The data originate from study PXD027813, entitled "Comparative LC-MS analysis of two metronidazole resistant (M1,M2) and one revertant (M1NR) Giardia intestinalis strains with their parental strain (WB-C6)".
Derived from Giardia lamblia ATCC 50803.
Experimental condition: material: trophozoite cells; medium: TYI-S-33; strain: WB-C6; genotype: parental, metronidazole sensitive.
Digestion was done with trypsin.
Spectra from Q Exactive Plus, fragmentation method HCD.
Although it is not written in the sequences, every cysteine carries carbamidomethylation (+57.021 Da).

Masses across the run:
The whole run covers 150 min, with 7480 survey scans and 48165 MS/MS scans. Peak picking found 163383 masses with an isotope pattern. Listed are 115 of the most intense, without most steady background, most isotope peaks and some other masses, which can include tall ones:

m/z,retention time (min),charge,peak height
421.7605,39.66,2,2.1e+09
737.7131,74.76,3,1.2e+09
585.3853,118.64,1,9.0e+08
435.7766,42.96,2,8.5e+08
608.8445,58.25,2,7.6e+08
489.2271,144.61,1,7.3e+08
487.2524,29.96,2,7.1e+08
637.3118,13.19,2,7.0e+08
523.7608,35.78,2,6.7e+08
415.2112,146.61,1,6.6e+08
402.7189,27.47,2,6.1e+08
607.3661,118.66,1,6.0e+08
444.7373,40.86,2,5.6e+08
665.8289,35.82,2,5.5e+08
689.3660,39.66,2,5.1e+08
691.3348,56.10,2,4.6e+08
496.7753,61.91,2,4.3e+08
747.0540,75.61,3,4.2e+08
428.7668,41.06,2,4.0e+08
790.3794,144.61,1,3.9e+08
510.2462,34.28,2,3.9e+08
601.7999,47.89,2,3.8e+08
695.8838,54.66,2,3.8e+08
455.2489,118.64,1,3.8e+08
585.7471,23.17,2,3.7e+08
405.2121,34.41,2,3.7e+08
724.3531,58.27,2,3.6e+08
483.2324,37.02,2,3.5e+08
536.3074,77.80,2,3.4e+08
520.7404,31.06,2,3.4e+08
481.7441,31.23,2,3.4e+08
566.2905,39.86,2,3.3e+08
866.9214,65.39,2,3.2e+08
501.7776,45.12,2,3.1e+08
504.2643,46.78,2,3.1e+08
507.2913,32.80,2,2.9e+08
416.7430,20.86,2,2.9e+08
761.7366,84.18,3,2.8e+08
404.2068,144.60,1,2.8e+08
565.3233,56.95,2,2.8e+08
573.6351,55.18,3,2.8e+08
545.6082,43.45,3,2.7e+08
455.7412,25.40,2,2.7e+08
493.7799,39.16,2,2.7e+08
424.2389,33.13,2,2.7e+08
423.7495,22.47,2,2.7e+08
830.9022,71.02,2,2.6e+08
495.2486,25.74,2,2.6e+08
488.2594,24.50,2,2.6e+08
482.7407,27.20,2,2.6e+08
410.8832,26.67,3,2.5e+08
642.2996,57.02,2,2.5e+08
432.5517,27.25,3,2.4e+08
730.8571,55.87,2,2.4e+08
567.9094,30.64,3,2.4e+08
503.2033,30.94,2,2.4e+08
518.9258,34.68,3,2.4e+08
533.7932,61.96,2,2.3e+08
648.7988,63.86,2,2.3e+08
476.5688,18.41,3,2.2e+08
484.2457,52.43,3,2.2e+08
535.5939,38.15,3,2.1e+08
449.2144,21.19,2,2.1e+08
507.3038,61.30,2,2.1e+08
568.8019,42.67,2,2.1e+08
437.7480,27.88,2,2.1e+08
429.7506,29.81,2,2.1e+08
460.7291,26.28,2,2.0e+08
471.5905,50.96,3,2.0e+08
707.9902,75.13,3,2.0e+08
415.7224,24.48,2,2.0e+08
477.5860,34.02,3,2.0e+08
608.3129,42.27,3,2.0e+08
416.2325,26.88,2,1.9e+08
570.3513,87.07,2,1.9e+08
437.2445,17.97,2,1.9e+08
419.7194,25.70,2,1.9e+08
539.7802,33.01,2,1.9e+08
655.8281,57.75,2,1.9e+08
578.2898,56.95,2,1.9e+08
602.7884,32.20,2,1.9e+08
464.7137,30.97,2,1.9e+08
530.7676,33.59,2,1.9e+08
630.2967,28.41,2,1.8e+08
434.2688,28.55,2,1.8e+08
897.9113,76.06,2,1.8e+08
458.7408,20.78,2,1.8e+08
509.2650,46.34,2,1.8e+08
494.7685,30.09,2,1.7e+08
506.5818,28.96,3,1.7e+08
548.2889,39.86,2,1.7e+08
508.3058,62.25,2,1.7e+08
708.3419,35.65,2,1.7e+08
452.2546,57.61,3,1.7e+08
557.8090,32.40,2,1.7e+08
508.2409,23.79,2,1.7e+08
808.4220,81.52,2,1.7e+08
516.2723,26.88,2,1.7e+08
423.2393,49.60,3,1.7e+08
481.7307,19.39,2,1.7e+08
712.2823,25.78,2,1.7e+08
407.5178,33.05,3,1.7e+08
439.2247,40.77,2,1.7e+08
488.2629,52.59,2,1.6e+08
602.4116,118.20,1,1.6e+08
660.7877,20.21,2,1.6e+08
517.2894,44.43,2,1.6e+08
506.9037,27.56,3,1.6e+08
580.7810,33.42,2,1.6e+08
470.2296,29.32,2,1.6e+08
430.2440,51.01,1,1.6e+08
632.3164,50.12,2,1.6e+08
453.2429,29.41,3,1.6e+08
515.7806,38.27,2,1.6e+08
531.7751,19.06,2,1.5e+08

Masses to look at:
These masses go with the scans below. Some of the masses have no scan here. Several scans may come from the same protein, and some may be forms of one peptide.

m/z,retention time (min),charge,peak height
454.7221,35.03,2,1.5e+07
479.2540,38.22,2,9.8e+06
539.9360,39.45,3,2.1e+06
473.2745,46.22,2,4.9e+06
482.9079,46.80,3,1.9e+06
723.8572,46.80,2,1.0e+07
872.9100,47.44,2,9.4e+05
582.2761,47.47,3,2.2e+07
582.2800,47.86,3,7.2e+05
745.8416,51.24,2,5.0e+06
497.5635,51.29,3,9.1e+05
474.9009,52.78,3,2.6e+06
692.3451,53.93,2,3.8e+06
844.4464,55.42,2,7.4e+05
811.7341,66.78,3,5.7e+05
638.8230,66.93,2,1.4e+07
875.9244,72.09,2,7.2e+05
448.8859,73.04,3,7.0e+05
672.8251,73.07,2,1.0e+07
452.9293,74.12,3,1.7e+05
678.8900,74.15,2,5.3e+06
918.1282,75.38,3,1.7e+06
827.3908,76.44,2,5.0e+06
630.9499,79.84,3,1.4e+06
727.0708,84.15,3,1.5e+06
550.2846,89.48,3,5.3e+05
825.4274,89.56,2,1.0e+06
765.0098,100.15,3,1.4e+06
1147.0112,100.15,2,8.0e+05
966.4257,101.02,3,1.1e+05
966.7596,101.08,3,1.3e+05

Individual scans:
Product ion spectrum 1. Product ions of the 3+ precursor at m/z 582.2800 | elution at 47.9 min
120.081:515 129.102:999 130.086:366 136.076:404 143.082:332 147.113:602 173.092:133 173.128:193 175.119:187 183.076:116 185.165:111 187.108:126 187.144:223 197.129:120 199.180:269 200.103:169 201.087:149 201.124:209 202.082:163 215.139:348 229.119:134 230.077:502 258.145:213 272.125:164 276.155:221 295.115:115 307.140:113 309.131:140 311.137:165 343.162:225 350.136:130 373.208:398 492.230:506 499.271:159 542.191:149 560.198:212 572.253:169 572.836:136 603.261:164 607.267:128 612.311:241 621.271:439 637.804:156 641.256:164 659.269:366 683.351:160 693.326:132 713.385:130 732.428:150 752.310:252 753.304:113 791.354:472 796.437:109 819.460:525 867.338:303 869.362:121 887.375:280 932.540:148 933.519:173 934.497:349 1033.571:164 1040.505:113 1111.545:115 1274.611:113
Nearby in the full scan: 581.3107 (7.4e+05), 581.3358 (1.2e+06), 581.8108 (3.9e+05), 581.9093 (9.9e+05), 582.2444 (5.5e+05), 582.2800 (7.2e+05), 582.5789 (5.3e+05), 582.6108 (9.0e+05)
Ion assignments:
| m/z | ion |
|---|---|
| 147.113 | y1 |
| 612.311 | y5 |
| 683.351 | y6 |
| 796.437 | y7 |
| 1040.505 | y9 |
| 1111.545 | y10 |
| 1274.611 | y11 |
| 637.804 | y11^2+ |
| 143.082 | b2 |
| 272.125 | b3 |
| 343.162 | b4 |
| 129.102 | y1-H2O |
| 130.086 | y1-NH3 |
| 201.124 | y2-NH3 |
| 693.326 | y12-NH3^2+ |
| 791.354 | b15-NH3^2+ |
| 350.136 | internal YAD |
| 136.076 | imm(Y) |
Peptide matches:
* AAEAQYADELAQHEAK (good, 90%)

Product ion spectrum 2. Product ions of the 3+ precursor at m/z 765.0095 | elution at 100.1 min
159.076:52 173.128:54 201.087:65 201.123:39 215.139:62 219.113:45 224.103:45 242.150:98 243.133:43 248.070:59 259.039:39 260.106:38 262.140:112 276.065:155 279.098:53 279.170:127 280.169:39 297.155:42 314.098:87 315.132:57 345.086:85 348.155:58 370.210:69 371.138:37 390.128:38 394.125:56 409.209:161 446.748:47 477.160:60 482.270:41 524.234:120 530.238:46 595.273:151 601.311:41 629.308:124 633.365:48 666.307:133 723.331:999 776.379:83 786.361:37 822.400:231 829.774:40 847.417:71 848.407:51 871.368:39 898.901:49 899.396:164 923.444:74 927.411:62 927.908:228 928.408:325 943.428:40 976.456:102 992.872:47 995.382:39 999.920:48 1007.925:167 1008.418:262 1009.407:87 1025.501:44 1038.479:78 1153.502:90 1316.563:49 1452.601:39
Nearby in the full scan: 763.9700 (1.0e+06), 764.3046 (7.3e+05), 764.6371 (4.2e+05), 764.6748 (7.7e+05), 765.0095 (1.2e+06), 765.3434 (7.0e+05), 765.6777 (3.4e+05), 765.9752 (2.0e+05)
Ion assignments:
| m/z | ion |
|---|---|
| 262.140 | y2 |
| 409.209 | y3 |
| 524.234 | y4 |
| 595.273 | y5 |
| 666.307 | y6 |
| 723.331 | y7 |
| 822.400 | y8 |
| 923.444 | y9 |
| 1038.479 | y10 |
| 1153.502 | y11 |
| 1316.563 | y12 |
| 242.150 | b3 |
| 370.210 | b4 |
| 530.238 | b5 |
| 629.308 | b6 |
| 776.379 | b7 |
| 847.417 | b8 |
| 976.456 | b9 |
| 1452.601 | b13-H2O |
| 601.311 | a6 |
| 173.128 | internal TV-CO |
| 201.087 | internal AE |
| 201.123 | internal TV |
| 219.113 | internal FA |
| 260.106 | internal CV |
| 279.098 | internal YD |
| 315.132 | internal GAAD |
| 348.155 | internal FAE |
| 394.125 | internal YDD |
Peptide matches:
* AGIQCVFAEYDDTVGAADFDK with an M+1 precursor (firm, 99%)

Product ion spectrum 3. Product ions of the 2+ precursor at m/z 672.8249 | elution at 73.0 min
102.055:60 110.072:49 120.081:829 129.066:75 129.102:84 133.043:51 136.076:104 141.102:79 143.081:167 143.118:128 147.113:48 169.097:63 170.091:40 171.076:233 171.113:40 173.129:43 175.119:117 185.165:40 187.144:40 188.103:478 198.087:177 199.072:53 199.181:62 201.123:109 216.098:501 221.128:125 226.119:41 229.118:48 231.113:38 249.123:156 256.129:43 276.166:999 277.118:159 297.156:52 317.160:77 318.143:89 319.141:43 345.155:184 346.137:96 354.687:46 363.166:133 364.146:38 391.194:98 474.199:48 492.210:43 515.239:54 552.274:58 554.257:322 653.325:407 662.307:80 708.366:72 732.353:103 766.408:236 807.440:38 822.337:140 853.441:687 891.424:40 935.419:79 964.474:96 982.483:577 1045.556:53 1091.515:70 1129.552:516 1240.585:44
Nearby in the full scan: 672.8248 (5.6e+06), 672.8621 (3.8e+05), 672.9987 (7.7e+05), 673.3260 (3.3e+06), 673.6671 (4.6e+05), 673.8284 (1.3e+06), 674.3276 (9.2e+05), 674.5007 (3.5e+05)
Ion assignments:
| m/z | ion |
|---|---|
| 175.119 | y1 |
| 276.166 | y2 |
| 391.194 | y3 |
| 554.257 | y4 |
| 653.325 | y5 |
| 766.408 | y6 |
| 853.441 | y7 |
| 982.483 | y8 |
| 1129.552 | y9 |
| 216.098 | b2 |
| 363.166 | b3 |
| 492.210 | b4 |
| 964.474 | y8-H2O |
| 198.087 | b2-H2O |
| 199.072 | b2-NH3 |
| 345.155 | b3-H2O |
| 346.137 | b3-NH3 |
| 474.199 | b4-H2O |
| 188.103 | a2 |
| 173.129 | internal SL-CO |
| 201.123 | internal SL |
| 221.128 | internal TF-CO |
| 231.113 | internal TF-H2O |
| 249.123 | internal TF |
| 277.118 | internal FE |
| 102.055 | imm(E) |
| 120.081 | imm(F) |
| 136.076 | imm(Y) |
Peptide matches:
* NTFESLVYDTR (firm, 99%)

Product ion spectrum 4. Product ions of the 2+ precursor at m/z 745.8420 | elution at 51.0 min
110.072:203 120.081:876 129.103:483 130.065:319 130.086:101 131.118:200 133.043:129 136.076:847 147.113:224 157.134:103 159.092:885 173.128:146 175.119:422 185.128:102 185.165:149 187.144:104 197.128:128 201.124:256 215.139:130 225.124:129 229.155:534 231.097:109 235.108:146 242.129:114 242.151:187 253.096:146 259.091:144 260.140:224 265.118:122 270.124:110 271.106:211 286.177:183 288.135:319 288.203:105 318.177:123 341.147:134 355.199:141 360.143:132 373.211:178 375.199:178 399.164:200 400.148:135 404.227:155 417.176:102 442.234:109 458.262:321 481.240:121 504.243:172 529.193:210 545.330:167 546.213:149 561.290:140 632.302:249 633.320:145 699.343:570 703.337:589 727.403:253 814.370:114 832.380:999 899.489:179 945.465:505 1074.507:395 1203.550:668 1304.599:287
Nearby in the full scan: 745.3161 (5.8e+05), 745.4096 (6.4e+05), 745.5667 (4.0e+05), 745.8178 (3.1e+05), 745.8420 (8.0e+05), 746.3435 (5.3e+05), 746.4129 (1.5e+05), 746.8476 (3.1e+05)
Ion assignments:
| m/z | ion |
|---|---|
| 175.119 | y1 |
| 375.199 | y3 |
| 504.243 | y4 |
| 632.302 | y5 |
| 703.337 | y6 |
| 832.380 | y7 |
| 945.465 | y8 |
| 1074.507 | y9 |
| 1203.550 | y10 |
| 1304.599 | y11 |
| 288.135 | b2 |
| 417.176 | b3 |
| 814.370 | y7-H2O |
| 270.124 | b2-H2O |
| 399.164 | b3-H2O |
| 260.140 | a2 |
| 231.097 | internal TE |
| 259.091 | internal EE |
| 360.143 | internal TEE |
| 159.092 | imm(W) |
Peptide matches:
* WTEEIEAQEAER (firm, 99%)

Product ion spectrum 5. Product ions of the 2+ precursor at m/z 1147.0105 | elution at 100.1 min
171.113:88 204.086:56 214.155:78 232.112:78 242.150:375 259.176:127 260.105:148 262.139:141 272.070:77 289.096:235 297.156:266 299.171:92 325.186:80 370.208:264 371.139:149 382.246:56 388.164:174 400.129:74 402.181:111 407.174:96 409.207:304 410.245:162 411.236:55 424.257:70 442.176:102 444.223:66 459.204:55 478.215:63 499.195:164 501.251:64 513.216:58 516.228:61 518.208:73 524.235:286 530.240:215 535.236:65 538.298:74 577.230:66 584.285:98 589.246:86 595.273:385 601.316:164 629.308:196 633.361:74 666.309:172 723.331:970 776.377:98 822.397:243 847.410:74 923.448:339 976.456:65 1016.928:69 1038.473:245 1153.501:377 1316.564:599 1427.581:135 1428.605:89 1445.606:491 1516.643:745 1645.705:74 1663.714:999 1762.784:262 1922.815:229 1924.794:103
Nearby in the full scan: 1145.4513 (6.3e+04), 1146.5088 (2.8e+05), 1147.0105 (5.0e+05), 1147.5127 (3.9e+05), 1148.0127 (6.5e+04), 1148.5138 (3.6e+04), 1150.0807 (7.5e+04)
Ion assignments:
| m/z | ion |
|---|---|
| 262.139 | y2 |
| 409.207 | y3 |
| 524.235 | y4 |
| 595.273 | y5 |
| 666.309 | y6 |
| 723.331 | y7 |
| 822.397 | y8 |
| 923.448 | y9 |
| 1038.473 | y10 |
| 1153.501 | y11 |
| 1316.564 | y12 |
| 1445.606 | y13 |
| 1516.643 | y14 |
| 1663.714 | y15 |
| 1762.784 | y16 |
| 1922.815 | y17 |
| 242.150 | b3 |
| 370.208 | b4 |
| 530.240 | b5 |
| 629.308 | b6 |
| 776.377 | b7 |
| 847.410 | b8 |
| 976.456 | b9 |
| 1645.705 | y15-H2O |
| 1016.928 | y18-H2O^2+ |
| 513.216 | b5-NH3 |
| 214.155 | a3 |
| 601.316 | a6 |
| 171.113 | internal GI |
| 232.112 | internal CV-CO |
| 260.105 | internal CV |
| 289.096 | internal QC |
| 299.171 | internal GIQ |
| 388.164 | internal QCV |
| 402.181 | internal IQC |
| 407.174 | internal CVF |
| 459.204 | internal GIQC |
| 478.215 | internal CVFA |
| 501.251 | internal IQCV |
| 535.236 | internal QCVF |
Peptide matches:
* AGIQCVFAEYDDTVGAADFDK with an M+1 precursor (firm, 99%)

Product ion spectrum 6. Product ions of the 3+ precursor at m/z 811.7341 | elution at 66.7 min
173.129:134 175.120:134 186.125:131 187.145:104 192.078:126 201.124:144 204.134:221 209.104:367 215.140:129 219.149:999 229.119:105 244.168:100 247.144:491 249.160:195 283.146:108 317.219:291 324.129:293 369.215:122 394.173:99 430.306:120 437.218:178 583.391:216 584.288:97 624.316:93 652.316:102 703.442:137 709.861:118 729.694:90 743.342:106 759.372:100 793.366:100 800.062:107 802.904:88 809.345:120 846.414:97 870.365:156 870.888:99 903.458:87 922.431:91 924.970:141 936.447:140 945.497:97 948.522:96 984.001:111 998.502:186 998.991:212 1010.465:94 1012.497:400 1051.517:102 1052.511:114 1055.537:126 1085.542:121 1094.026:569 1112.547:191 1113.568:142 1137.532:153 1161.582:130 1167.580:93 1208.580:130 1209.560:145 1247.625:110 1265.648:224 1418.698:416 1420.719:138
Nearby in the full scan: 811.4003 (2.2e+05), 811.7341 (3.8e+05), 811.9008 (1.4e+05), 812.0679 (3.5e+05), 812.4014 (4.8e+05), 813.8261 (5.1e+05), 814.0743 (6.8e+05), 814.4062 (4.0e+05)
Ion assignments:
| m/z | ion |
|---|---|
| 204.134 | y2 |
| 317.219 | y3 |
| 430.306 | y4 |
| 703.442 | y7 |
| 948.522 | y9 |
| 1265.648 | y12 |
| 984.001 | y18^2+ |
| 1012.497 | y19^2+ |
| 1094.026 | y20^2+ |
| 729.694 | y20^3+ |
| 1167.580 | y21^2+ |
| 247.144 | b2 |
| 652.316 | b6 |
| 743.342 | b13^2+ |
| 186.125 | y2-H2O |
| 1161.582 | y11-NH3 |
| 1247.625 | y12-H2O |
| 624.316 | y12-H2O^2+ |
| 219.149 | a2 |
Peptide matches:
* VFYGGQEHHISTENMTTAILGK (firm, 99%)

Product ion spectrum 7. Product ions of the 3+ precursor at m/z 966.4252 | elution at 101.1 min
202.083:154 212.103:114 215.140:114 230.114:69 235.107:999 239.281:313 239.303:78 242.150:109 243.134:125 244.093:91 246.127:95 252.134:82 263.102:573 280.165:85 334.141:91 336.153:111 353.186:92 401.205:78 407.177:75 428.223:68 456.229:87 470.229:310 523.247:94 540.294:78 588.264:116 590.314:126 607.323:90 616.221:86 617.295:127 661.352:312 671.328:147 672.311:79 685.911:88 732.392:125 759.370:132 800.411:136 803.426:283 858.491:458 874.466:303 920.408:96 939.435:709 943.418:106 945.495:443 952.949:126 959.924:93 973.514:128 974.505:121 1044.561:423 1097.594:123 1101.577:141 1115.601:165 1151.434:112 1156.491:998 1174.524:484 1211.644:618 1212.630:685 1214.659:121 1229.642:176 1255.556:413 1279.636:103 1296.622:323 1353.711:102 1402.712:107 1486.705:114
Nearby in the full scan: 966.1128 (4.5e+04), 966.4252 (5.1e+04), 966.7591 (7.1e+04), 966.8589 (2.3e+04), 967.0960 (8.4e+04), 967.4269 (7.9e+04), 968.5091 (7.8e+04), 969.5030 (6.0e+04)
Ion assignments:
| m/z | ion |
|---|---|
| 671.328 | y5 |
| 939.435 | y8 |
| 470.229 | y8^2+ |
| 1156.491 | y10 |
| 1255.556 | y11 |
| 263.102 | b2 |
| 334.141 | b3 |
| 353.186 | y3-H2O |
| 943.418 | y17-H2O^2+ |
| 235.107 | a2 |
Peptide matches:
* DFANSMDNVSLSDFVVGCPGNWNHSK (tentative, 60%)
* another sequence or form (tentative, 40%)

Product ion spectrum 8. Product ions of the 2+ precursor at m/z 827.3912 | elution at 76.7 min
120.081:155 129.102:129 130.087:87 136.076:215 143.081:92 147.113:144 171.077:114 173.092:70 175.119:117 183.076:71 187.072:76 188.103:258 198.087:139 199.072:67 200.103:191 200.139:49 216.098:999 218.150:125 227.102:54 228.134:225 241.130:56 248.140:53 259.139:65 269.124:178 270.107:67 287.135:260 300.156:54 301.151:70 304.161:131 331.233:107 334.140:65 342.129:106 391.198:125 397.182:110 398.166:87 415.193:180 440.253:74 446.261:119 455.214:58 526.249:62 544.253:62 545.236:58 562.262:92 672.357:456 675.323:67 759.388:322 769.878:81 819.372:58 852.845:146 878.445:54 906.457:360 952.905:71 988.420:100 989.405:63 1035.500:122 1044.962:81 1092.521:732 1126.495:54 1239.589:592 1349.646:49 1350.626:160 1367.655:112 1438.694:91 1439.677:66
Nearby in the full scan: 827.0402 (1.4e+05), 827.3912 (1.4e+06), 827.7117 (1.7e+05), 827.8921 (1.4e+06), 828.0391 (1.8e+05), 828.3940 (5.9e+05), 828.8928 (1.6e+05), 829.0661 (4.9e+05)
Ion assignments:
| m/z | ion |
|---|---|
| 147.113 | y1 |
| 218.150 | y2 |
| 331.233 | y3 |
| 446.261 | y4 |
| 672.357 | y6 |
| 759.388 | y7 |
| 906.457 | y8 |
| 1035.500 | y9 |
| 1092.521 | y10 |
| 1239.589 | y11 |
| 1367.655 | y12 |
| 1438.694 | y13 |
| 216.098 | b2 |
| 287.135 | b3 |
| 415.193 | b4 |
| 562.262 | b5 |
| 129.102 | y1-H2O |
| 130.087 | y1-NH3 |
| 200.139 | y2-H2O |
| 1349.646 | y12-H2O |
| 1350.626 | y12-NH3 |
| 675.323 | y12-H2O^2+ |
| 198.087 | b2-H2O |
| 199.072 | b2-NH3 |
| 269.124 | b3-H2O |
| 270.107 | b3-NH3 |
| 397.182 | b4-H2O |
| 398.166 | b4-NH3 |
| 544.253 | b5-H2O |
| 545.236 | b5-NH3 |
| 188.103 | a2 |
| 259.139 | a3 |
| 173.092 | internal TA |
| 187.072 | internal GE |
| 200.103 | internal AQ |
| 227.102 | internal PE |
| 300.156 | internal DLA |
| 301.151 | internal TAQ |
| 334.140 | internal FGE |
| 342.129 | internal PED |
| 455.214 | internal PEDL |
| 526.249 | internal PEDLA |
| 120.081 | imm(F) |
Peptide matches:
* NTAQFGEFSPEDLAK (firm, 99%)

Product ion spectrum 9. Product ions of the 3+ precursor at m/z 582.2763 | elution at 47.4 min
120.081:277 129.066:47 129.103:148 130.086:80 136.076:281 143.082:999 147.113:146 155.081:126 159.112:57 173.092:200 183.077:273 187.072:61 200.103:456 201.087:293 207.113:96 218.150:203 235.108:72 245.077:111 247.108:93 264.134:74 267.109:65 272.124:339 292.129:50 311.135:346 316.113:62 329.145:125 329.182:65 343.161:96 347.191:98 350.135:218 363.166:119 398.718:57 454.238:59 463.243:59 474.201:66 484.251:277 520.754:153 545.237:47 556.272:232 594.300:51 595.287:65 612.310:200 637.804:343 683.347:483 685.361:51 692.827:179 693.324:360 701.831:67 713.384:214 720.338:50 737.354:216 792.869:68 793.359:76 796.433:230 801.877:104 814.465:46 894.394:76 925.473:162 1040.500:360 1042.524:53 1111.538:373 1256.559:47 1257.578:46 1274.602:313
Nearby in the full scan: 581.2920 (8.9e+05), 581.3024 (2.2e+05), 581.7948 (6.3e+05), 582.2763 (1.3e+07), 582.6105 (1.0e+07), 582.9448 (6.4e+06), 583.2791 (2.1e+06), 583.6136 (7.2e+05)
Same precursor as scan 1. Recurring here: scan 1's y1, y5, y6, y7, y9, y10, y11 and y11^2+.
Ion assignments:
| m/z | ion |
|---|---|
| 147.113 | y1 |
| 218.150 | y2 |
| 347.191 | y3 |
| 484.251 | y4 |
| 612.310 | y5 |
| 683.347 | y6 |
| 796.433 | y7 |
| 398.718 | y7^2+ |
| 925.473 | y8 |
| 463.243 | y8^2+ |
| 1040.500 | y9 |
| 520.754 | y9^2+ |
| 1111.538 | y10 |
| 556.272 | y10^2+ |
| 1274.602 | y11 |
| 637.804 | y11^2+ |
| 701.831 | y12^2+ |
| 737.354 | y13^2+ |
| 801.877 | y14^2+ |
| 143.082 | b2 |
| 272.124 | b3 |
| 343.161 | b4 |
| 129.103 | y1-H2O |
| 130.086 | y1-NH3 |
| 329.182 | y3-H2O |
| 594.300 | y5-H2O |
| 595.287 | y5-NH3 |
| 454.238 | y8-H2O^2+ |
| 1257.578 | y11-NH3 |
| 692.827 | y12-H2O^2+ |
| 693.324 | y12-NH3^2+ |
| 792.869 | y14-H2O^2+ |
| 793.359 | y14-NH3^2+ |
| 173.092 | internal AE-CO |
| 183.077 | internal AE-H2O |
| 187.072 | internal AD |
| 200.103 | internal AQ |
| 201.087 | internal AE |
| 207.113 | internal YA-CO |
| 235.108 | internal YA |
| 245.077 | internal DE |
| 264.134 | internal QY-CO |
| 267.109 | internal HE |
| 292.129 | internal QY |
| 311.135 | internal EAQ-H2O |
| 316.113 | internal ADE |
| 329.145 | internal EAQ |
| 350.135 | internal YAD |
| 363.166 | internal AQY |
| 136.076 | imm(Y) |
Peptide matches:
* AAEAQYADELAQHEAK (firm, 99%)

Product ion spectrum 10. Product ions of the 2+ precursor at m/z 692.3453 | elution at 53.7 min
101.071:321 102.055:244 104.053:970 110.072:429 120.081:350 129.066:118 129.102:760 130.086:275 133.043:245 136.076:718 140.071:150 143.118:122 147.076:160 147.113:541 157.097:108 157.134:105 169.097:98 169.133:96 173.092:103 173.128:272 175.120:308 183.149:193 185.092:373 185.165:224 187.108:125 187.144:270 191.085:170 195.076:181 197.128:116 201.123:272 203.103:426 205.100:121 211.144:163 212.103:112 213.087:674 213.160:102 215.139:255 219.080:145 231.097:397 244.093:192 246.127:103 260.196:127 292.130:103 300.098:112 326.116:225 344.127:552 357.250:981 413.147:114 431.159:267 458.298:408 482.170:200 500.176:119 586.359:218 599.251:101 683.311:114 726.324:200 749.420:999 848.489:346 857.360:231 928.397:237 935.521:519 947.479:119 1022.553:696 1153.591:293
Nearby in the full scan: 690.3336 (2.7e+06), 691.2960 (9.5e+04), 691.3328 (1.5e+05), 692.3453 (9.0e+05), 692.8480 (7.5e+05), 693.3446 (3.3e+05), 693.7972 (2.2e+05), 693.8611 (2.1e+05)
Ion assignments:
| m/z | ion |
|---|---|
| 147.113 | y1 |
| 260.196 | y2 |
| 357.250 | y3 |
| 458.298 | y4 |
| 586.359 | y5 |
| 749.420 | y6 |
| 848.489 | y7 |
| 935.521 | y8 |
| 1022.553 | y9 |
| 1153.591 | y10 |
| 231.097 | b2 |
| 129.102 | y1-H2O |
| 130.086 | y1-NH3 |
| 213.087 | b2-H2O |
| 344.127 | b3-H2O |
| 431.159 | b4-H2O |
| 102.055 | a1 |
| 203.103 | a2 |
| 169.097 | internal SV-H2O |
| 183.149 | internal PL-CO |
| 187.108 | internal SV |
| 191.085 | internal MS-CO |
| 211.144 | internal PL |
| 219.080 | internal MS |
| 292.130 | internal YQ |
| 101.071 | imm(Q) |
| 104.053 | imm(M) |
| 136.076 | imm(Y) |
Peptide matches:
* ETMSSVYQTPLK (firm, 99%)

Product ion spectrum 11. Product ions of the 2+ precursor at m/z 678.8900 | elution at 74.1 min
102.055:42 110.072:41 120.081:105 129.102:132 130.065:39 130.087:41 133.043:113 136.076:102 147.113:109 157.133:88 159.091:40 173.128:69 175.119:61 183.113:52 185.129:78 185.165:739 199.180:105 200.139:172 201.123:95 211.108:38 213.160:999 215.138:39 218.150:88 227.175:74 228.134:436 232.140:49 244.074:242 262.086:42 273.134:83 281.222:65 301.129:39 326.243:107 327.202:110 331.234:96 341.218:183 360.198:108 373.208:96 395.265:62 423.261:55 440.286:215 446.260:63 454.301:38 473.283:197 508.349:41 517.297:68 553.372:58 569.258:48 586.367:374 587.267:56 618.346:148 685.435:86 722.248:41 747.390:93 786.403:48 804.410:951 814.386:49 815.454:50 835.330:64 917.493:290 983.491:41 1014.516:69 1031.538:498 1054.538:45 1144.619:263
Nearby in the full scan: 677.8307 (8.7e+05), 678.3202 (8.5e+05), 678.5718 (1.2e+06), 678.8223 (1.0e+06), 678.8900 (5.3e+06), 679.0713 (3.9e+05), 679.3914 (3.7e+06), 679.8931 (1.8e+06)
Ion assignments:
| m/z | ion |
|---|---|
| 147.113 | y1 |
| 218.150 | y2 |
| 331.234 | y3 |
| 446.260 | y4 |
| 517.297 | y5 |
| 618.346 | y6 |
| 747.390 | y7 |
| 804.410 | y8 |
| 917.493 | y9 |
| 1031.538 | y10 |
| 1144.619 | y11 |
| 213.160 | b2 |
| 326.243 | b3 |
| 440.286 | b4 |
| 553.372 | b5 |
| 129.102 | y1-H2O |
| 130.087 | y1-NH3 |
| 200.139 | y2-H2O |
| 201.123 | y2-NH3 |
| 786.403 | y8-H2O |
| 1014.516 | y10-NH3 |
| 423.261 | b4-NH3 |
| 185.165 | a2 |
| 157.133 | internal LA-CO |
| 185.129 | internal LA |
| 199.180 | internal LI-CO |
| 227.175 | internal LI |
| 228.134 | internal IN |
| 341.218 | internal LIN |
| 454.301 | internal LINI |
| 102.055 | imm(E) |
Peptide matches:
* VLINIGETADLAK (firm, 99%)

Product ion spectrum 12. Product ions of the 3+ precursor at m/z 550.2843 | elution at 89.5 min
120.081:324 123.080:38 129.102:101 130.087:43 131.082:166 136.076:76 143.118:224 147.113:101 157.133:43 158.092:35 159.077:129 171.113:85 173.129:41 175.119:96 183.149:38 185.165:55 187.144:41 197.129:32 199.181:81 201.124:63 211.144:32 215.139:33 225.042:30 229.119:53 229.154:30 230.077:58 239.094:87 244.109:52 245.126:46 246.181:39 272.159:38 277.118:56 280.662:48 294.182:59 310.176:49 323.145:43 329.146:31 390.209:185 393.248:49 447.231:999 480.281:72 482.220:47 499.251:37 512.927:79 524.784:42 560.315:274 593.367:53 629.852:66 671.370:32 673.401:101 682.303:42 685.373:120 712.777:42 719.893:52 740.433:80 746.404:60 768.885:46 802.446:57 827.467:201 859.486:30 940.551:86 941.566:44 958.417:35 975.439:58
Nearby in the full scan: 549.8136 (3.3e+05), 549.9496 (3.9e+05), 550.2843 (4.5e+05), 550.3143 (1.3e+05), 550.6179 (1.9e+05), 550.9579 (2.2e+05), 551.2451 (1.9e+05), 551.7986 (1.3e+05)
Ion assignments:
| m/z | ion |
|---|---|
| 175.119 | y1 |
| 390.209 | y4 |
| 447.231 | y5 |
| 560.315 | y6 |
| 280.662 | y6^2+ |
| 673.401 | y7 |
| 802.446 | y8 |
| 171.113 | b2 |
| 499.251 | b5 |
| 975.439 | b9 |
| 158.092 | y1-NH3 |
| 245.126 | y2-NH3 |
| 482.220 | b5-NH3 |
| 682.303 | b7-NH3 |
| 958.417 | b9-NH3 |
| 143.118 | a2 |
| 131.082 | internal AS-CO |
| 159.077 | internal AS |
| 201.124 | internal ID-CO |
| 229.119 | internal ID |
| 230.077 | internal DN |
| 277.118 | internal FE |
| 329.146 | internal DNV |
| 120.081 | imm(F) |
Peptide matches:
* GIDNVEAFELIGGASR with an M+1 precursor (firm, 99%)

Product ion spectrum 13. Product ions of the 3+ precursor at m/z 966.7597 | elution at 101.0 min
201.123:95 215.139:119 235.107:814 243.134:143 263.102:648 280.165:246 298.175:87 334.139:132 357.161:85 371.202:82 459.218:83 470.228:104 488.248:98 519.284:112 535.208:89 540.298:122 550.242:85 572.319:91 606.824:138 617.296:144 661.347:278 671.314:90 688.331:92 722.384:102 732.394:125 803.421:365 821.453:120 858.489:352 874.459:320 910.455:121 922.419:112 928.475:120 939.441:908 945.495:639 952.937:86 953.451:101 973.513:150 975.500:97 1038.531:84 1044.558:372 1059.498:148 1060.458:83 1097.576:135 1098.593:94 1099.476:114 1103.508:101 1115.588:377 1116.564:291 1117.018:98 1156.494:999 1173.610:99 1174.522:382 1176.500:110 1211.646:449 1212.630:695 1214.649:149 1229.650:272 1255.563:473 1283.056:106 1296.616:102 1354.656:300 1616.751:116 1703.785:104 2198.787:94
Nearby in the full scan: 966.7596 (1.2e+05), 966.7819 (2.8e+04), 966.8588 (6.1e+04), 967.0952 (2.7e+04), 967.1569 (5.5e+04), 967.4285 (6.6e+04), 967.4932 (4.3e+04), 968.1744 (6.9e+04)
Ion assignments:
| m/z | ion |
|---|---|
| 371.202 | y3 |
| 671.314 | y5 |
| 939.441 | y8 |
| 470.228 | y8^2+ |
| 1099.476 | y9 |
| 550.242 | y9^2+ |
| 1156.494 | y10 |
| 1255.563 | y11 |
| 1354.656 | y12 |
| 1616.751 | y14 |
| 1703.785 | y15 |
| 263.102 | b2 |
| 334.139 | b3 |
| 535.208 | b5 |
| 922.419 | y8-NH3 |
| 1176.500 | b11-H2O |
| 235.107 | a2 |
Peptide matches:
* DFANSMDNVSLSDFVVGCPGNWNHSK with an M+1 precursor (good, 85%)
* another sequence or form (speculative, 15%)

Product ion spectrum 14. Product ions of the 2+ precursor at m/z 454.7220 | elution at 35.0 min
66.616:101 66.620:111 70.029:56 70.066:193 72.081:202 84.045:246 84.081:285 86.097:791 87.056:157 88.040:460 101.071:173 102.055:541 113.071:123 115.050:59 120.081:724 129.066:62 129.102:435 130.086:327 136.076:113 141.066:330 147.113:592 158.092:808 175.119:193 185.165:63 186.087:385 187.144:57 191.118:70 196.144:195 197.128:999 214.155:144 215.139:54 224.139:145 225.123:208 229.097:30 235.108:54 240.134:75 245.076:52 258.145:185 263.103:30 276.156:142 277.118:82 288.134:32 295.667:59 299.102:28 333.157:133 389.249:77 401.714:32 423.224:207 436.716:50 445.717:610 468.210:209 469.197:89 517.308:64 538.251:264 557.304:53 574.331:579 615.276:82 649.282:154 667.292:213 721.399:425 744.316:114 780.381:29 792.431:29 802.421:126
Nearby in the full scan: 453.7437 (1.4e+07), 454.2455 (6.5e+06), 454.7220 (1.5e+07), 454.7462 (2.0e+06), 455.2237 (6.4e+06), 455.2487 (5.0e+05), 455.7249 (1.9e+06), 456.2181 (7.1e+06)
Ion assignments:
| m/z | ion |
|---|---|
| 147.113 | y1 |
| 276.156 | y2 |
| 423.224 | y3 |
| 538.251 | y4 |
| 667.292 | y5 |
| 780.381 | y6 |
| 129.102 | y1-H2O |
| 130.086 | y1-NH3 |
| 258.145 | y2-H2O |
| 649.282 | y5-H2O |
| 224.139 | b2-H2O |
| 225.123 | b2-NH3 |
| 468.210 | b4-H2O |
| 469.197 | b4-NH3 |
| 615.276 | b5-H2O |
| 744.316 | b6-H2O |
| 101.071 | a1 |
| 214.155 | a2 |
| 445.717 | prec-H2O^2+ |
| 84.045 | imm(E-H2O) |
| 84.081 | imm(K-NH3) |
| 86.097 | imm(L/I) |
| 88.040 | imm(D) |
| 102.055 | imm(E) |
| 120.081 | imm(F) |
Peptide matches:
* QLEDFEK (firm, 99%)
Probably co-isolated: NAFGQTLR [z=2] - y1 175.119, b2 186.087, b3 333.157, y3 389.249, y4 517.308, y5 574.331, y6 721.399

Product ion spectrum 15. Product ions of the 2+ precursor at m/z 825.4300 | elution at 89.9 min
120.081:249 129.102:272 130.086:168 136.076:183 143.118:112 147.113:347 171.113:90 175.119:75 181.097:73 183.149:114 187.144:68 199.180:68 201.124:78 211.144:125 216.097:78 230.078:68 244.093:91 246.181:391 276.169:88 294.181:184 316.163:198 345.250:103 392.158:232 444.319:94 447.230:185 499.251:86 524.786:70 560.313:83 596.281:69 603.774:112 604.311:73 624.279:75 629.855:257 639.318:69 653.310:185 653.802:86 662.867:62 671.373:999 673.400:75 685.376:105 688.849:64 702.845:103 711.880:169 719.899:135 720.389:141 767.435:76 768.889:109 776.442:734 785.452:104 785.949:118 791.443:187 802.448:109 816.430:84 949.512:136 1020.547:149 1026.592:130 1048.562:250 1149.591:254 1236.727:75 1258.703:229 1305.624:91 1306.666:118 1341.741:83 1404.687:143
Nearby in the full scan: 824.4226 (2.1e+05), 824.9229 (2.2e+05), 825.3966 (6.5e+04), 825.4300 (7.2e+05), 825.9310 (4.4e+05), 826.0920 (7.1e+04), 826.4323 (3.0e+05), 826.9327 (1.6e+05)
Ion assignments:
| m/z | ion |
|---|---|
| 175.119 | y1 |
| 447.230 | y5 |
| 560.313 | y6 |
| 673.400 | y7 |
| 802.448 | y8 |
| 949.512 | y9 |
| 1020.547 | y10 |
| 1149.591 | y11 |
| 171.113 | b2 |
| 499.251 | b5 |
| 316.163 | y3-NH3 |
| 143.118 | a2 |
| 120.081 | imm(F) |
Peptide matches:
* GIDNVEAFELIGGASR with an M+2 precursor (good, 90%)

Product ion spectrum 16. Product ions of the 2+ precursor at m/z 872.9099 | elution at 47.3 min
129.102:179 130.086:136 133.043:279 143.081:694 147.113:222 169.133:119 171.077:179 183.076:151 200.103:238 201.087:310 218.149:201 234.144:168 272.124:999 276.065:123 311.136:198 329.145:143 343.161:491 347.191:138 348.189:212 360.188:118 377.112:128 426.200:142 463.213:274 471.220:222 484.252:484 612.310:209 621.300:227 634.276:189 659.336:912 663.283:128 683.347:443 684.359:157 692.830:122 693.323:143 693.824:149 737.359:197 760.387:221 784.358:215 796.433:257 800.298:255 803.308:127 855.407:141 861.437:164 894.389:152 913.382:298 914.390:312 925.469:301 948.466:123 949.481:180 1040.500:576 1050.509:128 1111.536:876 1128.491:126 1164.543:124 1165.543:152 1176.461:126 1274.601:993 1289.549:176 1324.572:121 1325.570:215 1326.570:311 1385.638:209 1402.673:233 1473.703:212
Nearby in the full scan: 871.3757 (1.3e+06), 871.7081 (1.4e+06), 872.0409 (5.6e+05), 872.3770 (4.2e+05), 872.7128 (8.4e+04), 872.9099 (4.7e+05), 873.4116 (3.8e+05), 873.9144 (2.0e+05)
The same neutral mass as scan 9, at another charge and at about the same time. Shared peaks include that scan's y5, y6, y7, y8, y9, y10, y11 and y13^2+.
Ion assignments:
| m/z | ion |
|---|---|
| 147.113 | y1 |
| 218.149 | y2 |
| 347.191 | y3 |
| 484.252 | y4 |
| 612.310 | y5 |
| 683.347 | y6 |
| 796.433 | y7 |
| 925.469 | y8 |
| 1040.500 | y9 |
| 1111.536 | y10 |
| 1274.601 | y11 |
| 1473.703 | y13 |
| 737.359 | y13^2+ |
| 143.081 | b2 |
| 272.124 | b3 |
| 343.161 | b4 |
| 471.220 | b5 |
| 129.102 | y1-H2O |
| 130.086 | y1-NH3 |
| 1385.638 | y12-NH3 |
| 692.830 | y12-H2O^2+ |
| 693.323 | y12-NH3^2+ |
| 183.076 | internal AE-H2O |
| 200.103 | internal AQ |
| 201.087 | internal AE |
| 311.136 | internal EAQ-H2O |
| 329.145 | internal EAQ |
| 693.824 | y12-NH3^2+ 13C |
Peptide matches:
* AAEAQYADELAQHEAK (firm, 99%)

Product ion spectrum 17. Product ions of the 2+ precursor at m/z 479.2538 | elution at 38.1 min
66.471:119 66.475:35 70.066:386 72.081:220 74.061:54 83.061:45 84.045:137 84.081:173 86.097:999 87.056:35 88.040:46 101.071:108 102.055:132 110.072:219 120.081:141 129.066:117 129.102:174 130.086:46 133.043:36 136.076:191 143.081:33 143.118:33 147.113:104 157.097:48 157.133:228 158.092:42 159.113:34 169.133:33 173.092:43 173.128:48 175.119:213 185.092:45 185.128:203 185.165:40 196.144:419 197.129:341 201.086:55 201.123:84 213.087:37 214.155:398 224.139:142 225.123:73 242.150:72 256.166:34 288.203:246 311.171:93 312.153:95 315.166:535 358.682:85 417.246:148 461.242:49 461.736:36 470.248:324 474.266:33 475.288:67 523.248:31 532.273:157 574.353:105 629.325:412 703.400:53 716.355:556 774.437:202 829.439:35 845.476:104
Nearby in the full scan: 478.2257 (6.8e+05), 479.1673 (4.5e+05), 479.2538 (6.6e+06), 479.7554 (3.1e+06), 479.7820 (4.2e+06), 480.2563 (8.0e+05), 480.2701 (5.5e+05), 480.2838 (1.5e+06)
Ion assignments:
| m/z | ion |
|---|---|
| 175.119 | y1 |
| 288.203 | y2 |
| 417.246 | y3 |
| 532.273 | y4 |
| 629.325 | y5 |
| 315.166 | y5^2+ |
| 716.355 | y6 |
| 358.682 | y6^2+ |
| 829.439 | y7 |
| 242.150 | b2 |
| 158.092 | y1-NH3 |
| 224.139 | b2-H2O |
| 225.123 | b2-NH3 |
| 311.171 | b3-H2O |
| 312.153 | b3-NH3 |
| 523.248 | b5-H2O |
| 101.071 | a1 |
| 214.155 | a2 |
| 470.248 | prec-H2O^2+ |
| 157.097 | internal SP-CO |
| 173.128 | internal IS-CO |
| 185.092 | internal SP |
| 201.123 | internal IS |
| 213.087 | internal PD |
| 70.066 | imm(P) |
| 84.045 | imm(E-H2O) |
| 86.097 | imm(L/I) |
| 88.040 | imm(D) |
| 102.055 | imm(E) |
Peptide matches:
* QISPDELR (firm, 99%)

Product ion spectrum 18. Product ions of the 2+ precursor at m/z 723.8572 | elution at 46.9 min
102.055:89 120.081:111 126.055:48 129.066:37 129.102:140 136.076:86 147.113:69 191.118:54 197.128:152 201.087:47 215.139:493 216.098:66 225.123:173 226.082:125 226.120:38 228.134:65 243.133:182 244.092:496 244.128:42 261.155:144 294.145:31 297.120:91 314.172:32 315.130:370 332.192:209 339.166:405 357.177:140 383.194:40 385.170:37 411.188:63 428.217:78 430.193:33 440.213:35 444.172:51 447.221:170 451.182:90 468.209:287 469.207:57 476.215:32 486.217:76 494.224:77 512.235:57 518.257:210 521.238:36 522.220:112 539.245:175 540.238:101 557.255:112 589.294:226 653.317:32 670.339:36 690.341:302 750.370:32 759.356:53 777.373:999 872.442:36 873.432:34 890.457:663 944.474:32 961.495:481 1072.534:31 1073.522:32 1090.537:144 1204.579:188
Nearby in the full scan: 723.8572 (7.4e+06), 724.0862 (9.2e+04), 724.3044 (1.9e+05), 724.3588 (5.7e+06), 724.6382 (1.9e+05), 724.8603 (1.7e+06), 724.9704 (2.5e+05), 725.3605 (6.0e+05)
Ion assignments:
| m/z | ion |
|---|---|
| 147.113 | y1 |
| 261.155 | y2 |
| 332.192 | y3 |
| 447.221 | y4 |
| 518.257 | y5 |
| 589.294 | y6 |
| 690.341 | y7 |
| 777.373 | y8 |
| 890.457 | y9 |
| 961.495 | y10 |
| 1090.537 | y11 |
| 1204.579 | y12 |
| 243.133 | b2 |
| 357.177 | b3 |
| 486.217 | b4 |
| 557.255 | b5 |
| 670.339 | b6 |
| 129.102 | y1-H2O |
| 244.128 | y2-NH3 |
| 430.193 | y4-NH3 |
| 759.356 | y8-H2O |
| 872.442 | y9-H2O |
| 873.432 | y9-NH3 |
| 944.474 | y10-NH3 |
| 1072.534 | y11-H2O |
| 225.123 | b2-H2O |
| 339.166 | b3-H2O |
| 468.209 | b4-H2O |
| 539.245 | b5-H2O |
| 653.317 | b6-NH3 |
| 102.055 | a1 |
| 215.139 | a2 |
| 201.087 | internal EA |
| 216.098 | internal NE-CO |
| 226.082 | internal NE-H2O |
| 228.134 | internal LN |
| 244.092 | internal NE |
| 297.120 | internal NEA-H2O |
| 314.172 | internal EAL |
| 315.130 | internal NEA |
Peptide matches:
* ELNEALSTAADANK (firm, 99%)

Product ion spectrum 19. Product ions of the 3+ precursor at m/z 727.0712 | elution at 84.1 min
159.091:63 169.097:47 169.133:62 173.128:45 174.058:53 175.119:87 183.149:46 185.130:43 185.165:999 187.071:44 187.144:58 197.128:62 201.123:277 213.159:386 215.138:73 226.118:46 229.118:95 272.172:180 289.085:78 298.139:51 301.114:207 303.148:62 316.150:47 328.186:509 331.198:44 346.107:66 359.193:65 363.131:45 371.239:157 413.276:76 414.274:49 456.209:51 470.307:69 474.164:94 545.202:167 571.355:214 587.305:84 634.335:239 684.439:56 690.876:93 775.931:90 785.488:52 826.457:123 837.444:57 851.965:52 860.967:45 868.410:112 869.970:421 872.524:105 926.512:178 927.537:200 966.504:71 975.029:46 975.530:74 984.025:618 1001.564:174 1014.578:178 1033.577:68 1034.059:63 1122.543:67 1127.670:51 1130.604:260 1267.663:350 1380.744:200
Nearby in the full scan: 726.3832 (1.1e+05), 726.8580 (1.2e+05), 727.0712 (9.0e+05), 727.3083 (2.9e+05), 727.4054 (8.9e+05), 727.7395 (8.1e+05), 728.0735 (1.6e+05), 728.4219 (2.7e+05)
Ion assignments:
| m/z | ion |
|---|---|
| 175.119 | y1 |
| 272.172 | y2 |
| 371.239 | y3 |
| 470.307 | y4 |
| 571.355 | y5 |
| 684.439 | y6 |
| 785.488 | y7 |
| 872.524 | y8 |
| 1001.564 | y9 |
| 1130.604 | y10 |
| 1267.663 | y11 |
| 634.335 | y11^2+ |
| 1380.744 | y12 |
| 690.876 | y12^2+ |
| 775.931 | y14^2+ |
| 826.457 | y15^2+ |
| 869.970 | y16^2+ |
| 926.512 | y17^2+ |
| 984.025 | y18^2+ |
| 213.159 | b2 |
| 328.186 | b3 |
| 860.967 | y16-H2O^2+ |
| 975.029 | y18-H2O^2+ |
| 185.165 | a2 |
| 169.133 | internal VP-CO |
| 173.128 | internal IS-CO |
| 187.144 | internal TI-CO |
| 197.128 | internal VP |
| 201.123 | internal IS |
| 215.138 | internal TI |
| 229.118 | internal DI |
| 298.139 | internal DIS-H2O |
| 316.150 | internal DIS |
| 359.193 | internal ISTG |
| 413.276 | internal ITVV |
| 975.530 | y18-H2O^2+ 13C |
Peptide matches:
* LVDISTGIIHEESTITVVPR (firm, 99%)

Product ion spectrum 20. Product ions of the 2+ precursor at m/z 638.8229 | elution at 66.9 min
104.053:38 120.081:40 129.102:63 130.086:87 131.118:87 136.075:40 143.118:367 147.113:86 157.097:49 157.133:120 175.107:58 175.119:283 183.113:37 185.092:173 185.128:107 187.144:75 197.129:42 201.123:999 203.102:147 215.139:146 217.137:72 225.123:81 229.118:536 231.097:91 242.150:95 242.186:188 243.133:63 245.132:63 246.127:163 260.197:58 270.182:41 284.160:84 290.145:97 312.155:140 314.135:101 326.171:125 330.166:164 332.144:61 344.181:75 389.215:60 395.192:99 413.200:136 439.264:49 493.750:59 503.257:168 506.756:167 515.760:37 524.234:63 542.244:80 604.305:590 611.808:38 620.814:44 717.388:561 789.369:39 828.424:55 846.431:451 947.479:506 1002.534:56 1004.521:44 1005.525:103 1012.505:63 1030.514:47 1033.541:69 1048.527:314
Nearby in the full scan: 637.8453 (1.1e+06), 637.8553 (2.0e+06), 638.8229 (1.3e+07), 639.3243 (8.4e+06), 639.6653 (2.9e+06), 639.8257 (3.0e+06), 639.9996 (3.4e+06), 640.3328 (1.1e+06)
Ion assignments:
| m/z | ion |
|---|---|
| 175.119 | y1 |
| 290.145 | y2 |
| 389.215 | y3 |
| 503.257 | y4 |
| 604.305 | y5 |
| 717.388 | y6 |
| 846.431 | y7 |
| 947.479 | y8 |
| 1048.527 | y9 |
| 229.118 | b2 |
| 330.166 | b3 |
| 828.424 | y7-H2O |
| 1030.514 | y9-H2O |
| 515.760 | y9-H2O^2+ |
| 312.155 | b3-H2O |
| 413.200 | b4-H2O |
| 542.244 | b5-H2O |
| 201.123 | a2 |
| 175.107 | internal TT-CO |
| 185.092 | internal TT-H2O |
| 187.144 | internal LT-CO |
| 197.129 | internal LT-H2O |
| 203.102 | internal TT |
| 215.139 | internal LT |
| 225.123 | internal EI-H2O |
| 231.097 | internal TE |
| 243.133 | internal EI |
| 314.135 | internal TTE-H2O |
| 326.171 | internal TEI-H2O |
| 332.144 | internal TTE |
| 344.181 | internal TEI |
Peptide matches:
* DLTTEITNVDR (firm, 99%)

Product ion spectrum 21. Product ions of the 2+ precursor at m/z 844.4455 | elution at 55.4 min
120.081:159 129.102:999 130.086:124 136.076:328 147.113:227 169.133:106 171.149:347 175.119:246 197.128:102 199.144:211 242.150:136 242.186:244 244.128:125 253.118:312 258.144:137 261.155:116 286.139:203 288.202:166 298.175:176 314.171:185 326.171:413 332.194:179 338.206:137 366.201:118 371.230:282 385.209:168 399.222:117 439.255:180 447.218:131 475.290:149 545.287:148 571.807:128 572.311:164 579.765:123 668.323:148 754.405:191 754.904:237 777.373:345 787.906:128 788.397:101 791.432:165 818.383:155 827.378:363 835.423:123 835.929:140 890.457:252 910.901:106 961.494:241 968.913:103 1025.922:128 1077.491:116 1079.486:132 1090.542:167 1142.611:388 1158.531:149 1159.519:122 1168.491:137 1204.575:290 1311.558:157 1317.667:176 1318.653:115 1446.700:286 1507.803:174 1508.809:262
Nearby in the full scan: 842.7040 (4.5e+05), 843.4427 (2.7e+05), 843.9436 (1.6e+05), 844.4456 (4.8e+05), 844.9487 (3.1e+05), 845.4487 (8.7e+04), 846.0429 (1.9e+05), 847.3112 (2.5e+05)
Relative to scan 18, the neutral mass is about 241.18 Da heavier. Shared peaks include that scan's y2, y3, y4, y8, y9, y10, y11 and y12.
Ion assignments:
| m/z | ion |
|---|---|
| 147.113 | y1 |
| 261.155 | y2 |
| 332.194 | y3 |
| 447.218 | y4 |
| 777.373 | y8 |
| 890.457 | y9 |
| 961.494 | y10 |
| 1090.542 | y11 |
| 1204.575 | y12 |
| 1317.667 | y13 |
| 1446.700 | y14 |
| 787.906 | y15^2+ |
| 242.186 | b2 |
| 371.230 | b3 |
| 129.102 | y1-H2O |
| 130.086 | y1-NH3 |
| 244.128 | y2-NH3 |
| 835.929 | prec-NH3^2+ |
| 314.171 | internal EAL |
Peptide matches:
* LKELNEALSTAADANK (firm, 99%)

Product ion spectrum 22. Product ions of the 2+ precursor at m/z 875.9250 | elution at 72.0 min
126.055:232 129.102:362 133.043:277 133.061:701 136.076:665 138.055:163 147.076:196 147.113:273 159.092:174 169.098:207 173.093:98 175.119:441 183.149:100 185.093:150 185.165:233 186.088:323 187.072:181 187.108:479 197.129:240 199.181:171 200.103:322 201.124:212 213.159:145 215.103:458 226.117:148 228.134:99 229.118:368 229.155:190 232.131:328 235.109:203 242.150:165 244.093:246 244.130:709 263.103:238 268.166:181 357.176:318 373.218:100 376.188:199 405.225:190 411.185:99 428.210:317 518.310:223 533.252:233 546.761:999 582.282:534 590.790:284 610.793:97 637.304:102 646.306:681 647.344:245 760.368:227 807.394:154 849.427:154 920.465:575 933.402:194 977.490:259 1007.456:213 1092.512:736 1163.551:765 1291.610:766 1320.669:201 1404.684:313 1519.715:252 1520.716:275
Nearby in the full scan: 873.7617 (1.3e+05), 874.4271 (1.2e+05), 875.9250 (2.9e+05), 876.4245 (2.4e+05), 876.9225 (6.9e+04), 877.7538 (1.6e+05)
Ion assignments:
| m/z | ion |
|---|---|
| 133.061 | y1 |
| 232.131 | y2 |
| 169.098 | b2 |
| 268.166 | b3 |
| 405.225 | b4 |
| 518.310 | b5 |
| 647.344 | b6 |
| 807.394 | b7 |
| 920.465 | b8 |
| 977.490 | b9 |
| 1092.512 | b10 |
| 546.761 | b10^2+ |
| 1163.551 | b11 |
| 582.282 | b11^2+ |
| 1291.610 | b12 |
| 646.306 | b12^2+ |
| 1404.684 | b13 |
| 1519.715 | b14 |
| 760.368 | b14^2+ |
| 215.103 | y2-NH3 |
| 637.304 | b12-H2O^2+ |
| 187.072 | internal DA |
| 197.129 | internal PV |
| 200.103 | internal AQ |
| 201.124 | internal ID-CO |
| 229.118 | internal ID |
| 242.150 | internal QI |
| 244.093 | internal GDA |
| 357.176 | internal QID |
| 133.043 | imm(C(cam)) |
| 1520.716 | b14 13C |
Peptide matches:
* APVHIECLGDAQIDVN (firm, 99%)

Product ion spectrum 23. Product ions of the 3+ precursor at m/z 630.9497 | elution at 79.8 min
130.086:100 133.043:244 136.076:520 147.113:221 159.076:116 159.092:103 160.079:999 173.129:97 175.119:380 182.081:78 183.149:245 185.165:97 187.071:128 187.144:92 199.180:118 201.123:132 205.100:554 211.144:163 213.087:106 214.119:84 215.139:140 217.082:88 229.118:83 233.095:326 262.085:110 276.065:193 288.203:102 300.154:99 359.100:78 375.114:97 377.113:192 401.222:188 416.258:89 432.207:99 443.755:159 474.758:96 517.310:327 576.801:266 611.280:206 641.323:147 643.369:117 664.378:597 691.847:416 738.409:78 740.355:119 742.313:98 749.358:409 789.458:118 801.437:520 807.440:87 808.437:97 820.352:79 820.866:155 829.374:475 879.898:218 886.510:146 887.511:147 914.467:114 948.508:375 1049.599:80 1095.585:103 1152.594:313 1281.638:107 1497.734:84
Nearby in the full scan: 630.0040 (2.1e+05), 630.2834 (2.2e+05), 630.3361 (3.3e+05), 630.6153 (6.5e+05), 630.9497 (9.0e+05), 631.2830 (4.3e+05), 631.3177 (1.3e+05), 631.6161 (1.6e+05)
Ion assignments:
| m/z | ion |
|---|---|
| 175.119 | y1 |
| 288.203 | y2 |
| 416.258 | y3 |
| 517.310 | y4 |
| 664.378 | y5 |
| 801.437 | y6 |
| 401.222 | y6^2+ |
| 948.508 | y7 |
| 474.758 | y7^2+ |
| 1152.594 | y9 |
| 576.801 | y9^2+ |
| 1281.638 | y10 |
| 641.323 | y10^2+ |
| 691.847 | y11^2+ |
| 749.358 | y12^2+ |
| 829.374 | y13^2+ |
| 879.898 | y14^2+ |
| 233.095 | b2 |
| 740.355 | y12-H2O^2+ |
| 820.866 | y13-NH3^2+ |
| 375.114 | b3-H2O |
| 205.100 | a2 |
| 159.076 | internal EG-CO |
| 187.071 | internal EG |
| 217.082 | internal DT |
| 262.085 | internal TC |
| 276.065 | internal CD |
| 359.100 | internal TCD-H2O |
| 377.113 | internal TCD |
| 133.043 | imm(C(cam)) |
Peptide matches:
* MTCDTEGFFHFTQIR with an M+1 precursor (fair, 70%)
* MTCDTEGFFHFTQLR with an M+1 precursor (speculative, 30%)

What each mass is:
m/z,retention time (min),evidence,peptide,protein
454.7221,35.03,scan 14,QLEDFEK,Heat-shock protein (A8BQB8)
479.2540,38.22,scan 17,QISPDELR,Heat-shock protein (A8BQB8)
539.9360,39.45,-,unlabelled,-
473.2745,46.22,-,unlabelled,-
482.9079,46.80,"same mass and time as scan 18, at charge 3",ELNEALSTAADANK,Heat-shock protein (A8BQB8)
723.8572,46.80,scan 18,ELNEALSTAADANK,Heat-shock protein (A8BQB8)
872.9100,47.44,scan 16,AAEAQYADELAQHEAK,Heat-shock protein (A8BQB8)
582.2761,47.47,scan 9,AAEAQYADELAQHEAK,Heat-shock protein (A8BQB8)
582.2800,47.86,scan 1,AAEAQYADELAQHEAK,Heat-shock protein (A8BQB8)
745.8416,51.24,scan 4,WTEEIEAQEAER,Heat-shock protein (A8BQB8)
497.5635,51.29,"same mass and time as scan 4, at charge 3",WTEEIEAQEAER,Heat-shock protein (A8BQB8)
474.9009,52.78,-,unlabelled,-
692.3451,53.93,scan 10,ETMSSVYQTPLK,Heat-shock protein (A8BQB8)
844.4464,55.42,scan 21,LKELNEALSTAADANK,Heat-shock protein (A8BQB8)
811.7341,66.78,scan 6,VFYGGQEHHISTENMTTAILGK,Heat-shock protein (A8BQB8)
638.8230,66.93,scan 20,DLTTEITNVDR,Heat-shock protein (A8BQB8)
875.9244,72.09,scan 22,APVHIECLGDAQIDVN,Heat-shock protein (A8BQB8)
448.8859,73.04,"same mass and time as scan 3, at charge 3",NTFESLVYDTR,Heat-shock protein (A8BQB8)
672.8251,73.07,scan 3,NTFESLVYDTR,Heat-shock protein (A8BQB8)
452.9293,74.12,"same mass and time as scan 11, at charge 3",VLINIGETADLAK,Heat-shock protein (A8BQB8)
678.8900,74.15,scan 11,VLINIGETADLAK,Heat-shock protein (A8BQB8)
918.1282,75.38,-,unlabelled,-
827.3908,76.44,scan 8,NTAQFGEFSPEDLAK,Heat-shock protein (A8BQB8)
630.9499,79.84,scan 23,MTCDTEGFFHFTQIR with an M+1 precursor (I or L uncertain),Heat-shock protein (A8BQB8)
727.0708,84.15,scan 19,LVDISTGIIHEESTITVVPR,Heat-shock protein (A8BQB8)
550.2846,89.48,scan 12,GIDNVEAFELIGGASR with an M+1 precursor,Heat-shock protein (A8BQB8)
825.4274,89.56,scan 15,GIDNVEAFELIGGASR with an M+2 precursor,Heat-shock protein (A8BQB8)
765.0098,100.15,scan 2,AGIQCVFAEYDDTVGAADFDK with an M+1 precursor,Heat-shock protein (A8BQB8)
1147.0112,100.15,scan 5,AGIQCVFAEYDDTVGAADFDK with an M+1 precursor,Heat-shock protein (A8BQB8)
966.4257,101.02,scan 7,DFANSMDNVSLSDFVVGCPGNWNHSK (uncertain),"Heat-shock protein (A8BQB8), if the peptide is right"
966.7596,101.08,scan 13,DFANSMDNVSLSDFVVGCPGNWNHSK with an M+1 precursor,Heat-shock protein (A8BQB8)

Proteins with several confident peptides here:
- Scans 1, 2, 3, 4, 5, 6, 8, 9, 10, 11, 12, 13, 14, 15, 16, 17, 18, 19, 20, 21, 22 and 23: 18 peptides of Heat-shock protein (GL50803_0016412, A8BQB8). These scans cover residues 105-126, 129-154, 223-243, 259-266, 291-306, 340-355, 424-435, 462-496, 512-526, 546-557, 560-591, 626-636, 638-657 and 674-684 of its 845 residues. Scan 7 may belong here too.